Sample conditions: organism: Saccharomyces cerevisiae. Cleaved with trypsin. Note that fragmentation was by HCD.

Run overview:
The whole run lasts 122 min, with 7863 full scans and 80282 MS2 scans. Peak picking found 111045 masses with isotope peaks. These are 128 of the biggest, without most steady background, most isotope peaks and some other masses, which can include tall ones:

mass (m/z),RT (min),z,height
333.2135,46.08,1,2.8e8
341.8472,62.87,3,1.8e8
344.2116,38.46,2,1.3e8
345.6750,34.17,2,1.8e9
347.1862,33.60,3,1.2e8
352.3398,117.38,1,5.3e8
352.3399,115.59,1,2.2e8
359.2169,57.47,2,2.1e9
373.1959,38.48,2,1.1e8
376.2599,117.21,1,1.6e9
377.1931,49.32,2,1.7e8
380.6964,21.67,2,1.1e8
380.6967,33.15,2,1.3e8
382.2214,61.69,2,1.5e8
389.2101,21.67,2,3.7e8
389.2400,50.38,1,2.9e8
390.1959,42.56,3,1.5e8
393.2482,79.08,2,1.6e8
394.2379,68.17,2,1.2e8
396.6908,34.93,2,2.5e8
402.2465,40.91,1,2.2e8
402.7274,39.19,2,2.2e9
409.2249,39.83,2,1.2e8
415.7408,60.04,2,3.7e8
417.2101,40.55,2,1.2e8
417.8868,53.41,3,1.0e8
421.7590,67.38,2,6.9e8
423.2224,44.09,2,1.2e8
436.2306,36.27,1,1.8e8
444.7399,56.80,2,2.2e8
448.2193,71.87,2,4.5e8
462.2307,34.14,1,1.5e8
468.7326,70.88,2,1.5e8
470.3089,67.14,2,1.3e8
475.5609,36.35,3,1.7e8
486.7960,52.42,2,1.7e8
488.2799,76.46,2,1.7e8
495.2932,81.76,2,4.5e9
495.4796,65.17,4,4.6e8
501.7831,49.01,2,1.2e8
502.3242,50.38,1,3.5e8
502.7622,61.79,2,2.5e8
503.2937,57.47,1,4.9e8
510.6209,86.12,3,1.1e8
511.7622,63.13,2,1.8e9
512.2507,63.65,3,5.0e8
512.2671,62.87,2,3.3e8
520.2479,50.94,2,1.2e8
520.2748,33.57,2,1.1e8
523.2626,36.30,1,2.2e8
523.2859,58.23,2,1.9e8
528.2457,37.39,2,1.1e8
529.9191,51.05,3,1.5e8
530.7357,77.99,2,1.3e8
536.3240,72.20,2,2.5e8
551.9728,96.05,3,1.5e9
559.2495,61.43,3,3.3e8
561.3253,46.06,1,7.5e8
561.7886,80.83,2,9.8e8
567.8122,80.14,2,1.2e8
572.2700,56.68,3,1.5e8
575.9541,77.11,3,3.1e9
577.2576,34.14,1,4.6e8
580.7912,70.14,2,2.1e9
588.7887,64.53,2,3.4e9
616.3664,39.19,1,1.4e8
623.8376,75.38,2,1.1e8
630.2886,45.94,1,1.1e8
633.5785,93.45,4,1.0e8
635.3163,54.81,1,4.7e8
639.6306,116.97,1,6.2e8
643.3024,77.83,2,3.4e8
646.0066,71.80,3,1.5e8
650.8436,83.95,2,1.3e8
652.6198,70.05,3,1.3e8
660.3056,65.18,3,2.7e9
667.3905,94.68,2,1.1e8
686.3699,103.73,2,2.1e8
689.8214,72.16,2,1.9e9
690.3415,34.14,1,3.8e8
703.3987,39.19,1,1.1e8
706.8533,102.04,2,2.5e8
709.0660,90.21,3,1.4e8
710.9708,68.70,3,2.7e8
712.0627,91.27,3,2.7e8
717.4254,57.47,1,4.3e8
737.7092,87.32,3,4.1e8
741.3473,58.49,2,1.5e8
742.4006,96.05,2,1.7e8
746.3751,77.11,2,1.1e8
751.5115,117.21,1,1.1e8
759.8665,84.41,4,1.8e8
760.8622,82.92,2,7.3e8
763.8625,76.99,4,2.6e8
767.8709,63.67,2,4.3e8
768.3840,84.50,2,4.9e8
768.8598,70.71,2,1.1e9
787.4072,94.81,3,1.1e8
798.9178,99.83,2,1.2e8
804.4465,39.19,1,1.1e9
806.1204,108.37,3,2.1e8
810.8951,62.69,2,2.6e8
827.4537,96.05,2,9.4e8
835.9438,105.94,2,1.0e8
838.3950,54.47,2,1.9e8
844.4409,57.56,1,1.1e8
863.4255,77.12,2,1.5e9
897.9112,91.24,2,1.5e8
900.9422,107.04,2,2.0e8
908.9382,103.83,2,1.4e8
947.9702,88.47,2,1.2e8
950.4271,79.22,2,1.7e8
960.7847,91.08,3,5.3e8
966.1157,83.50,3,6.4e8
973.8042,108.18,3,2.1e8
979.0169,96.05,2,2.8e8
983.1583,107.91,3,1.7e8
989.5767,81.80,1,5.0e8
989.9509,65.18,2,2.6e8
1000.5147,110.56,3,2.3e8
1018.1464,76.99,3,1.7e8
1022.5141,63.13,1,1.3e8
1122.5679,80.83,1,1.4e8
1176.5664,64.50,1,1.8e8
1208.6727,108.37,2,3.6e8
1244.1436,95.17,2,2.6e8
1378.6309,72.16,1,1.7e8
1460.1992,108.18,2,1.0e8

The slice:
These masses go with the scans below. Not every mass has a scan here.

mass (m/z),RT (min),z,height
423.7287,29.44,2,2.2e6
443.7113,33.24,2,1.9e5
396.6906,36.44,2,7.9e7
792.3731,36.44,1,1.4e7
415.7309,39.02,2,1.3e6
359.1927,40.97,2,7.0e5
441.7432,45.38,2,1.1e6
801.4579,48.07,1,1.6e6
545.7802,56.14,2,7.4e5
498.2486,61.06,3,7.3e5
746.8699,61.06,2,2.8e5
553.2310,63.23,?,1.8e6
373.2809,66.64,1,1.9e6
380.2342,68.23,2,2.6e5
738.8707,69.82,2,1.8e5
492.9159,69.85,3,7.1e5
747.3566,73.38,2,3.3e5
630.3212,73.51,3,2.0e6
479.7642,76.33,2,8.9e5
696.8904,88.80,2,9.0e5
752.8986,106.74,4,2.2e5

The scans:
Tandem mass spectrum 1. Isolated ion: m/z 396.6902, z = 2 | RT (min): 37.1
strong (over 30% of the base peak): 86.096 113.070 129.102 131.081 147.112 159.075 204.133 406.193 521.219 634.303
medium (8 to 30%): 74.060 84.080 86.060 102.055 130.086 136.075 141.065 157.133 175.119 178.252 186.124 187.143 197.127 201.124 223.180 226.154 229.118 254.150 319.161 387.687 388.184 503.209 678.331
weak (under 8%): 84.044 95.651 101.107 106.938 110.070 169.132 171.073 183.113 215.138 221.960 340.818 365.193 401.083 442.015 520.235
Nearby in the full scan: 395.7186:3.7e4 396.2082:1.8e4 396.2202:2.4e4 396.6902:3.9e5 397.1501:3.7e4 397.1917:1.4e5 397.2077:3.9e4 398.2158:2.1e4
Ion assignments: [(147.112, "y1 +K"), (204.133, "y2 +G"), (319.161, "y3 +N[Deamidated]"), (406.193, "y4 +S"), (521.219, "y5 +D"), (634.303, "y6 +L"), (159.075, "b2 +GT"), (129.102, "y1-18"), (130.086, "y1-17"), (186.124, "y2-18"), (388.184, "y4-18"), (503.209, "y5-18"), (141.065, "b2-18"), (254.150, "b3-18"), (131.081, "a2"), (387.687, "precursor-18^2"), (187.143, "internal TL-28"), (197.127, "internal TL-18"), (201.124, "internal LD-28"), (215.138, "internal TL"), (229.118, "internal LD"), (74.060, "T immonium"), (84.080, "K-17 immonium"), (86.096, "L/I immonium"), (101.107, "K immonium")]
Assignment: GTLDSN[Deamidated]GK (confidence 0.99)

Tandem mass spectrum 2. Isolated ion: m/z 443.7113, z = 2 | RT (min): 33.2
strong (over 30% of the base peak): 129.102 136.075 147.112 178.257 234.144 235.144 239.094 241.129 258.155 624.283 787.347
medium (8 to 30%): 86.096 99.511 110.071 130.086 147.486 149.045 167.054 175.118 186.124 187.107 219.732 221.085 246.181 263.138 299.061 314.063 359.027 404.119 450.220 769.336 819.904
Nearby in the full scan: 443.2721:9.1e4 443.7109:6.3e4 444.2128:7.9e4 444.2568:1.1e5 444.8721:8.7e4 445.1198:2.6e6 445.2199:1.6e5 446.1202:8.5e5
Ion assignments: [(147.112, "y1 +K"), (234.144, "y2 +S"), (450.220, "y4 +TD"), (624.283, "y6 +SS"), (787.347, "y7 +Y"), (263.138, "b2 +VY"), (129.102, "y1-18"), (130.086, "y1-17"), (769.336, "y7-18"), (235.144, "a2"), (136.075, "Y immonium")]
Assignment: VYSSTDSK (confidence 0.99)

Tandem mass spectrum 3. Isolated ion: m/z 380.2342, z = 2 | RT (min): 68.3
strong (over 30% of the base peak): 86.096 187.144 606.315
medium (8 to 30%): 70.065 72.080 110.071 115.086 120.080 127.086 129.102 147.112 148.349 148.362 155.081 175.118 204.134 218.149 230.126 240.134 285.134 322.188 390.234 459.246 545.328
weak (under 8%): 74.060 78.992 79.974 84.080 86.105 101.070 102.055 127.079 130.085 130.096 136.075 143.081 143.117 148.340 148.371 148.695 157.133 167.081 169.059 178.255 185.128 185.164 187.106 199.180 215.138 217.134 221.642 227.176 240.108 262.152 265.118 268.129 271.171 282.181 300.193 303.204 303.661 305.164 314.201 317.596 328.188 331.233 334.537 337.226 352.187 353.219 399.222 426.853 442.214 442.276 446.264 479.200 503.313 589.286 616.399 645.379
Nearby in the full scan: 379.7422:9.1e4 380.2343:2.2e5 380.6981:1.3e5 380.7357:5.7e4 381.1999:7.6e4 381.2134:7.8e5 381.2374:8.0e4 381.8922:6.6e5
Ion assignments: [(147.112, "y1 +K"), (218.149, "y2 +A"), (331.233, "y3 +I"), (446.264, "y4 +D"), (545.328, "y5 +V"), (215.138, "b2 +TL"), (129.102, "y1-18"), (130.085, "y1-17"), (74.060, "a1"), (187.144, "a2"), (328.188, "internal LVD"), (399.222, "internal VDIA"), (72.080, "V immonium"), (84.080, "K-17 immonium"), (86.096, "L/I immonium")]
Assignment: TLVDIAK (confidence 0.70)

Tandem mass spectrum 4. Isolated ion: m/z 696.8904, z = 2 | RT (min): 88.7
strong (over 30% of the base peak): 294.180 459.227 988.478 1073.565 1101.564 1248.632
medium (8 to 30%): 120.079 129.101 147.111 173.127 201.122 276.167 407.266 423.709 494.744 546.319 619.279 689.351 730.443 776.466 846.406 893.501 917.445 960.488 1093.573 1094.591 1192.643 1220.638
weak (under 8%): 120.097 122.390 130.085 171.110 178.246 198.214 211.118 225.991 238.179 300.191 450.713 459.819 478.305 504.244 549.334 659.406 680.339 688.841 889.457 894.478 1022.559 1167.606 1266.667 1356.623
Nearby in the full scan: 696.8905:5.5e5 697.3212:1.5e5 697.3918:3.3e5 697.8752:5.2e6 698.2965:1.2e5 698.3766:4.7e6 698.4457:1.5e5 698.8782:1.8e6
Ion assignments: [(147.111, "y1 +K"), (546.319, "y5"), (659.406, "y6 +I"), (730.443, "y7 +A"), (893.501, "y8 +Y"), (1022.559, "y9 +E"), (1093.573, "y10 +A"), (1192.643, "y11 +V"), (201.122, "b2 +TV"), (300.191, "b3 +V"), (129.101, "y1-18"), (130.085, "y1-17"), (173.127, "a2")]
Assignment: TVVAEYAIAQSLK (confidence 0.99)

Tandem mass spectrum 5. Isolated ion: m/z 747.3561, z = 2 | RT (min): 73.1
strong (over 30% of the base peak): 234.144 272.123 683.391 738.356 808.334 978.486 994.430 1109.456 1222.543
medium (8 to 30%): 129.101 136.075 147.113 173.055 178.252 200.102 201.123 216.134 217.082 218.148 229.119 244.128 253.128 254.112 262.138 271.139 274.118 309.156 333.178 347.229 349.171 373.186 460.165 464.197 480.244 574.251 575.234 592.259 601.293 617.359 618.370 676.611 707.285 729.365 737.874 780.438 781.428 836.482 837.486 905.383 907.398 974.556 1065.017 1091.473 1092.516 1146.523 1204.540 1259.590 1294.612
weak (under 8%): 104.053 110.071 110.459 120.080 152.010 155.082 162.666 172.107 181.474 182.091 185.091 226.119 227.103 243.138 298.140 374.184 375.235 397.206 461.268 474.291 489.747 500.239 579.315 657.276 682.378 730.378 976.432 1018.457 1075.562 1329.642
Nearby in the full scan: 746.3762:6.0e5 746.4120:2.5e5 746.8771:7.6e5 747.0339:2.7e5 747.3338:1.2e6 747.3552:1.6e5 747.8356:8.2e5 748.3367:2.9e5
Ion assignments: [(147.113, "y1 +K"), (218.148, "y2 +A"), (333.178, "y3 +D"), (480.244, "y4 +F"), (579.315, "y5 +V"), (978.486, "y9"), (489.747, "y9^2"), (1092.516, "y10 +N"), (1294.612, "y12 +AM"), (200.102, "b2 +QA"), (271.139, "b3 +A"), (129.101, "y1-18"), (201.123, "y2-17"), (182.091, "b2-18"), (253.128, "b3-18"), (254.112, "b3-17"), (172.107, "a2"), (738.356, "precursor-18^2"), (104.053, "M immonium"), (120.080, "F immonium")]
Assignment: QAAMNPSNTVFDAK (confidence 0.99)

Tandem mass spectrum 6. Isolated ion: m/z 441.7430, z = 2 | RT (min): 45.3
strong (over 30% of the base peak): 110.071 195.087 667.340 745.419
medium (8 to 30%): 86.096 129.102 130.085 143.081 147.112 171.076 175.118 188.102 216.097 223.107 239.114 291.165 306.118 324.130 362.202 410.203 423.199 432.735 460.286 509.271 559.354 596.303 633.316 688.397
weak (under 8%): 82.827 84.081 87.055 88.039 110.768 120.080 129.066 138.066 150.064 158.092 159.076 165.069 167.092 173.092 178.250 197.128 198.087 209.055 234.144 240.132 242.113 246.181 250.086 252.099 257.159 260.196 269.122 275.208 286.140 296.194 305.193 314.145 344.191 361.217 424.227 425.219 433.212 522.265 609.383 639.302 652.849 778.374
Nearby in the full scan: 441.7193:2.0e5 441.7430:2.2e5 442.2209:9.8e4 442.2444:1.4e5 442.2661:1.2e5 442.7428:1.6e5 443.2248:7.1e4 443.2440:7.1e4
Ion assignments: [(175.118, "y1 +R"), (361.217, "y3 +SV"), (460.286, "y4 +V"), (559.354, "y5 +V"), (688.397, "y6 +E"), (745.419, "y7 +G"), (195.087, "b2 +HG"), (324.130, "b3 +E"), (423.199, "b4 +V"), (522.265, "b5 +V"), (158.092, "y1-17"), (257.159, "y2-17"), (344.191, "y3-17"), (306.118, "b3-18"), (167.092, "a2"), (432.735, "precursor-18^2"), (286.140, "internal GEV"), (110.071, "H immonium")]
Assignment: HGEVVSVR (confidence 0.99)
Likely interfering peptide: NTASFAGSK/2 at m/z 441.72, with y1 147.112, b2 216.097, y2 234.144, y3 291.165, y4 362.202, y5 509.271, y6 596.303, y7 667.340

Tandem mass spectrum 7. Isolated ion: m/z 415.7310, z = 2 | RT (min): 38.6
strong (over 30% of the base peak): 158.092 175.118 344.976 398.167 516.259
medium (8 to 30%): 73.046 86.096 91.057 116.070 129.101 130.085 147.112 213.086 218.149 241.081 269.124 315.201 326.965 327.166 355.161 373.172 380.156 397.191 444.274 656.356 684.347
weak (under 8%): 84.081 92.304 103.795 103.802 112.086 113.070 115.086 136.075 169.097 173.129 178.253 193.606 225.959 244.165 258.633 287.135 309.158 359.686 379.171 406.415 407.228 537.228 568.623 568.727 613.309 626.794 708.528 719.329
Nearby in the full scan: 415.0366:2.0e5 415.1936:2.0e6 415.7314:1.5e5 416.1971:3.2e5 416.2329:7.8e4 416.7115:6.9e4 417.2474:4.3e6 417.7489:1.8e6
Ion assignments: [(147.112, "y1 +K"), (218.149, "y2 +A"), (315.201, "y3 +P"), (516.259, "b4"), (258.633, "b4^2"), (613.309, "b5 +P"), (684.347, "b6 +A"), (129.101, "y1-18"), (130.085, "y1-17"), (656.356, "a6"), (84.081, "K-17 immonium"), (86.096, "L/I immonium"), (112.086, "R-17 immonium")]
Assignment: IMRDPAK (confidence 0.70)

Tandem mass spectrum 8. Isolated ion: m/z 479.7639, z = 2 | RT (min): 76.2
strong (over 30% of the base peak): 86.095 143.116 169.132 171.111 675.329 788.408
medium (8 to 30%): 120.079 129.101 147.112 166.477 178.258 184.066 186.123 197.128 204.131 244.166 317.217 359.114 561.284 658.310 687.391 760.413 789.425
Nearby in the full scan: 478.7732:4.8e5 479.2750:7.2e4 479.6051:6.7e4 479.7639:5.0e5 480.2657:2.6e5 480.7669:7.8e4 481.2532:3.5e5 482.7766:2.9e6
Ion assignments: [(147.112, "y1 +K"), (204.131, "y2 +G"), (317.217, "y3 +L"), (561.284, "y5 +ED"), (675.329, "y6 +N"), (788.408, "y7 +L"), (171.111, "b2 +GL"), (129.101, "y1-18"), (186.123, "y2-18"), (143.116, "a2"), (86.095, "L/I immonium")]
Assignment: GLLNEDLGK (confidence 0.99)

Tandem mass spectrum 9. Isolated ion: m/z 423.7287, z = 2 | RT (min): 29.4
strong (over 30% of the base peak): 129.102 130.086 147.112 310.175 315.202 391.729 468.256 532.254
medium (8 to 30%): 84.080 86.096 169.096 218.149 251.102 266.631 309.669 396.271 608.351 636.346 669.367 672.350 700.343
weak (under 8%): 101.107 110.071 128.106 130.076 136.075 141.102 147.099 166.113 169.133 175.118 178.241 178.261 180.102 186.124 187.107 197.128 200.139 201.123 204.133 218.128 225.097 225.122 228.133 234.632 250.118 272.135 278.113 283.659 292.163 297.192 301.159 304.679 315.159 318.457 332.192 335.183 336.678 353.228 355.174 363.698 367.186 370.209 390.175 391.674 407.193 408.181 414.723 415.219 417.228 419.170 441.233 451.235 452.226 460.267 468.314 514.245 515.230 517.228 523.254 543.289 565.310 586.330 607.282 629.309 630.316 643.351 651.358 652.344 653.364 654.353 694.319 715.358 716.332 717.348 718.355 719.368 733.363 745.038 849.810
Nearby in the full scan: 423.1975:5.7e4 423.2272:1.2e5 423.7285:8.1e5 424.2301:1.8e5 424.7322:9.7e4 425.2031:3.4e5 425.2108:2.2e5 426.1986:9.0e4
Ion assignments: [(147.112, "y1 +K"), (218.149, "y2 +A"), (315.202, "y3 +P"), (586.330, "y5 +RD"), (733.363, "y6 +M[Oxidation]"), (367.186, "y6^2"), (417.228, "b3 +IM[Oxidation]R"), (532.254, "b4 +D"), (266.631, "b4^2"), (629.309, "b5 +P"), (315.159, "b5^2"), (700.343, "b6 +A"), (129.102, "y1-18"), (130.086, "y1-17"), (200.139, "y2-18"), (201.123, "y2-17"), (297.192, "y3-18"), (669.367, "y6-64"), (715.358, "y6-18"), (716.332, "y6-17"), (197.128, "b2-64"), (353.228, "b3-64"), (468.256, "b4-64"), (514.245, "b4-18"), (515.230, "b4-17"), (565.310, "b5-64"), (636.346, "b6-64"), (672.350, "a6"), (391.729, "precursor-64^2"), (414.723, "precursor-18^2"), (415.219, "precursor-17^2"), (141.102, "internal PA-28"), (169.096, "internal PA"), (272.135, "internal RD"), (419.170, "internal M[Oxidation]RD"), (84.080, "K-17 immonium"), (86.096, "L/I immonium"), (101.107, "K immonium")]
Assignment: IM[Oxidation]RDPAK (confidence 0.99)

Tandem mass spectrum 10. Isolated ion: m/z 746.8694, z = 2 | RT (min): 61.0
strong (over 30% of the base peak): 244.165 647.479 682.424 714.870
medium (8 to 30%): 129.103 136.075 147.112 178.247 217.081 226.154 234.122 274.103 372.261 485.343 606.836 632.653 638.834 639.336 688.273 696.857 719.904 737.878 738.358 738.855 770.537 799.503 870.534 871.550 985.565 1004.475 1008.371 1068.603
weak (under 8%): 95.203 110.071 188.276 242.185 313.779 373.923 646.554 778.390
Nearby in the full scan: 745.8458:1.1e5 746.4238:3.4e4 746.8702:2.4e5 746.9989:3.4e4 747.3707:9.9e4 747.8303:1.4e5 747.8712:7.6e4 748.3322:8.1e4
Ion assignments: [(147.112, "y1 +K"), (244.165, "y2 +P"), (372.261, "y3 +K"), (485.343, "y4 +L"), (799.503, "y7 +SNI"), (870.534, "y8 +A"), (985.565, "y9 +D"), (638.834, "y12^2 +GSM[Oxidation]"), (217.081, "b2 +TD"), (274.103, "b3 +G"), (129.103, "y1-18"), (226.154, "y2-18"), (1068.603, "y10-64"), (714.870, "precursor-64^2"), (738.358, "precursor-17^2"), (639.336, "y12^2 13C"), (738.855, "precursor-17^2 13C")]
Assignment: TDGSM[Oxidation]DASNILKPK (confidence 0.99)

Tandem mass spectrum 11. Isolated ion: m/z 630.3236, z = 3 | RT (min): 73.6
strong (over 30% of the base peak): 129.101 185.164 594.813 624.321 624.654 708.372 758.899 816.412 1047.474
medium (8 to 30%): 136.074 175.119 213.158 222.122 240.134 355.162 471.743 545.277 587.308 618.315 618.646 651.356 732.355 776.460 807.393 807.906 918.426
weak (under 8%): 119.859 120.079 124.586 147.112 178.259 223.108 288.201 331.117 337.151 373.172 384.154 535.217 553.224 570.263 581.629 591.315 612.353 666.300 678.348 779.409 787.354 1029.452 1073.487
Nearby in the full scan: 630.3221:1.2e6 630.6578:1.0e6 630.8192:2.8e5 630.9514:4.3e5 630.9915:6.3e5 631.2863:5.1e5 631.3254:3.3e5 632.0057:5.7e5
Ion assignments: [(175.119, "y1 +R"), (779.409, "y6"), (471.743, "y7^2 +Y"), (545.277, "y8^2 +F"), (594.813, "y9^2 +V"), (651.356, "y10^2 +I"), (708.372, "y11^2 +N"), (758.899, "y12^2 +T"), (816.412, "y13^2 +D"), (587.308, "y14^3 +K"), (373.172, "b3 +EKD"), (807.906, "y13-17^2"), (240.134, "b2-18"), (355.162, "b3-18"), (624.321, "precursor-18^3"), (624.654, "precursor-17^3"), (185.164, "internal IV-28"), (213.158, "internal IV"), (120.079, "F immonium"), (136.074, "Y immonium")]
Assignment: EKDTNIVFYTSPYRR (confidence 0.99)

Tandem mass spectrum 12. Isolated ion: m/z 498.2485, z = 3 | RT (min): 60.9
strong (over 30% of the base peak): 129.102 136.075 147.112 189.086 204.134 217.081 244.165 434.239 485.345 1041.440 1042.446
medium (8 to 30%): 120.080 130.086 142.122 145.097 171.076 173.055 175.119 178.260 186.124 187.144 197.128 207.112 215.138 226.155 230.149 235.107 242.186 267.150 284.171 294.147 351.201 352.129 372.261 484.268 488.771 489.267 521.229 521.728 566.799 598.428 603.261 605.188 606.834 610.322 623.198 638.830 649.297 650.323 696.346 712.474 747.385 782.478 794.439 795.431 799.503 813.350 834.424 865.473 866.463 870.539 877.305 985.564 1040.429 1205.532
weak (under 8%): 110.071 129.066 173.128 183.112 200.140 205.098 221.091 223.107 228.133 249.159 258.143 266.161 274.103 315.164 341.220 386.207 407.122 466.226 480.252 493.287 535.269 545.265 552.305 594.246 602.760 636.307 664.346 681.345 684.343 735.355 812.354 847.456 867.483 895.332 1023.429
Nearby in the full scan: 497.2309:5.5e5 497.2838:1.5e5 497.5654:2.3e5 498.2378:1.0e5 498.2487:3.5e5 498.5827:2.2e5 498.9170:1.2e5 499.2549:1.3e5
The same neutral mass as scan 10, at another charge and at about the same time. Recurring here: scan 10's y1, y2, y3, y4, y7, y8, y9 and y12^2.
Ion assignments: [(147.112, "y1 +K"), (244.165, "y2 +P"), (372.261, "y3 +K"), (485.345, "y4 +L"), (598.428, "y5 +I"), (712.474, "y6 +N"), (799.503, "y7 +S"), (870.539, "y8 +A"), (985.564, "y9 +D"), (493.287, "y9^2"), (566.799, "y10^2 +M[Oxidation]"), (610.322, "y11^2 +S"), (638.830, "y12^2 +G"), (696.346, "y13^2 +D"), (217.081, "b2 +TD"), (274.103, "b3 +G"), (623.198, "b6 +SM[Oxidation]D"), (129.102, "y1-18"), (130.086, "y1-17"), (226.155, "y2-18"), (782.478, "y7-17"), (606.834, "y12-64^2"), (664.346, "y13-64^2"), (605.188, "b6-18"), (877.305, "b9-18"), (189.086, "a2"), (315.164, "internal SNI"), (341.220, "internal NIL"), (407.122, "internal DGSM[Oxidation]")]
Assignment: TDGSM[Oxidation]DASNILKPK (confidence 0.99)

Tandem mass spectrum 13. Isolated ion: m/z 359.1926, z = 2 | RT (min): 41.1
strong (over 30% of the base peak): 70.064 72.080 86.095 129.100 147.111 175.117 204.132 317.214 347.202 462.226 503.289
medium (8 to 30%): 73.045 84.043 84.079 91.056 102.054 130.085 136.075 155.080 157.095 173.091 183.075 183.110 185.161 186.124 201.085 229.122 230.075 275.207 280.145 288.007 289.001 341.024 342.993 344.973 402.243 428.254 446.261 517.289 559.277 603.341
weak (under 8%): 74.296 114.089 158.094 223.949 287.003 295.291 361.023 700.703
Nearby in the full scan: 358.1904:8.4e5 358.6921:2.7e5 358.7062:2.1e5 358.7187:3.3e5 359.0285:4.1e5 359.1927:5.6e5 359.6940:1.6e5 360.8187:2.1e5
Ion assignments: [(147.111, "y1 +K"), (204.132, "y2 +G"), (317.214, "y3 +L"), (446.261, "y4 +E"), (517.289, "y5 +A"), (201.085, "b2 +EA"), (129.100, "y1-18"), (130.085, "y1-17"), (183.075, "b2-18"), (102.054, "a1"), (173.091, "a2"), (84.043, "E-18 immonium"), (84.079, "K-17 immonium"), (86.095, "L/I immonium")]
Assignment: EAAELGK (confidence 0.95)

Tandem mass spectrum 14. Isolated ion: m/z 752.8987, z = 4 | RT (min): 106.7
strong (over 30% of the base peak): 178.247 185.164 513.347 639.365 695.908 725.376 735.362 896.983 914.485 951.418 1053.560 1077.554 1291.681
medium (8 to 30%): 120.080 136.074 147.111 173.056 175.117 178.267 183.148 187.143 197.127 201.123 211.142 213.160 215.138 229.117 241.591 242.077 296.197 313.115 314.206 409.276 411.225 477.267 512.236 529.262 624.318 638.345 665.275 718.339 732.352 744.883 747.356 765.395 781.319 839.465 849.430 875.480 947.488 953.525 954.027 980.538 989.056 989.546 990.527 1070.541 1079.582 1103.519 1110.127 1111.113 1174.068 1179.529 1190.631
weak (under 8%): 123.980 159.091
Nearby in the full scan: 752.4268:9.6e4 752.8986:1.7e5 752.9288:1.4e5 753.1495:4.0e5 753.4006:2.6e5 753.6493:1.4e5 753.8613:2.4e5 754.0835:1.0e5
Ion assignments: [(175.117, "y1 +R"), (513.347, "y4 +KPL"), (639.365, "y11^2"), (695.908, "y12^2 +L"), (839.465, "y14^2 +C[+71.0371]I"), (896.983, "y15^2 +D"), (953.525, "y16^2 +L"), (989.056, "y17^2 +A"), (1053.560, "y18^2 +E"), (1110.127, "y19^2 +L"), (173.056, "b2 +DG"), (1103.519, "b12"), (980.538, "y17-17^2"), (242.077, "b3-18"), (313.115, "b4-18"), (954.027, "y16^2 13C")]
Assignment: DGSASGTTLLEALDC[+71.0371]ILPPTRPTDKPLR (confidence 0.90)

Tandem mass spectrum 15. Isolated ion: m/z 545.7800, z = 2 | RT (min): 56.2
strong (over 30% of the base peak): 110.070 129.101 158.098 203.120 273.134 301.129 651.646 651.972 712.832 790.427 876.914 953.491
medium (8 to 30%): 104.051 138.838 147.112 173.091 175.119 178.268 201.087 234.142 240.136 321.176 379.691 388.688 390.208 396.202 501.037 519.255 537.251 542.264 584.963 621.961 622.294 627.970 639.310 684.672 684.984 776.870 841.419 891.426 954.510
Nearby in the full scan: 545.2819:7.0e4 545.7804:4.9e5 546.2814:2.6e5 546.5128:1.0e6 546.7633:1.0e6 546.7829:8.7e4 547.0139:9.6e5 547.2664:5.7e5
Ion assignments: [(147.112, "y1 +K"), (234.142, "y2 +S"), (321.176, "y3 +S"), (790.427, "y7"), (953.491, "y8 +Y"), (301.129, "b2 +HY"), (542.264, "b4 +IQ"), (129.101, "y1-18"), (396.202, "b3-18"), (273.134, "a2"), (110.070, "H immonium")]
Assignment: HYIQLDSSK (confidence 0.99)

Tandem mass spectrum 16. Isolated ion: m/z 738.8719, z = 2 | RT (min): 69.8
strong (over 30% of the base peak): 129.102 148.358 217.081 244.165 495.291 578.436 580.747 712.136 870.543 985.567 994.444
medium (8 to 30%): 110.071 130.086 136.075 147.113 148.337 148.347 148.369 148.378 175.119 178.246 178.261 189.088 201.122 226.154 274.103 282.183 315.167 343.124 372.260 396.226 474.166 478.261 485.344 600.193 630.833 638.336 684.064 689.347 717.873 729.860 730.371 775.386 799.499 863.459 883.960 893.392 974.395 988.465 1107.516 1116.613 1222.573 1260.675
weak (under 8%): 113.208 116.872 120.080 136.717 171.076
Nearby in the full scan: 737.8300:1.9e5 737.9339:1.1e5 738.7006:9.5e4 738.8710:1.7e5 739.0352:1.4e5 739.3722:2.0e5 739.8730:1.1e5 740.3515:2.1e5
Relative to scan 12, the neutral mass is about 15.99 Da lighter. The peaks in common include that scan's b3, y1, y2, y3, y4, y7, y8 and y9. Moved by the same mass, divided by the ion's charge: that scan's y12^2 to 630.833.
Ion assignments: [(147.113, "y1 +K"), (244.165, "y2 +P"), (372.260, "y3 +K"), (485.344, "y4 +L"), (799.499, "y7 +SNI"), (870.543, "y8 +A"), (985.567, "y9 +D"), (1116.613, "y10 +M"), (630.833, "y12^2 +GS"), (217.081, "b2 +TD"), (274.103, "b3 +G"), (129.102, "y1-18"), (130.086, "y1-17"), (226.154, "y2-18"), (343.124, "b4-18"), (474.166, "b5-18"), (974.395, "b10-18"), (189.088, "a2"), (729.860, "precursor-18^2"), (315.167, "internal SNI")]
Assignment: TDGSMDASNILKPK (confidence 0.99)

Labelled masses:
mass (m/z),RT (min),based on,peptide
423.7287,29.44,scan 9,IM[Oxidation]RDPAK
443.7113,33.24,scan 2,VYSSTDSK
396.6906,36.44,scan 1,GTLDSN[Deamidated]GK
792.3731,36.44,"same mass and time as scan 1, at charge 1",GTLDSN[Deamidated]GK
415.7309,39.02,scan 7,IMRDPAK (uncertain)
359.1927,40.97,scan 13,EAAELGK
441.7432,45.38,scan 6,HGEVVSVR
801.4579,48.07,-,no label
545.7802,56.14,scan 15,HYIQLDSSK
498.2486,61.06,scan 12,TDGSM[Oxidation]DASNILKPK
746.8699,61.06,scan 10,TDGSM[Oxidation]DASNILKPK
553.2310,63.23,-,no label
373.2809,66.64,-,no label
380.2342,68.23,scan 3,TLVDIAK (uncertain)
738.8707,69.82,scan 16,TDGSMDASNILKPK
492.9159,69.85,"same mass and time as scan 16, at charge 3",TDGSMDASNILKPK
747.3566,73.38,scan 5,QAAMNPSNTVFDAK
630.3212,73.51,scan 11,EKDTNIVFYTSPYRR
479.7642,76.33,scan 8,GLLNEDLGK
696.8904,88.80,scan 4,TVVAEYAIAQSLK
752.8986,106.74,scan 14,DGSASGTTLLEALDC[+71.0371]ILPPTRPTDKPLR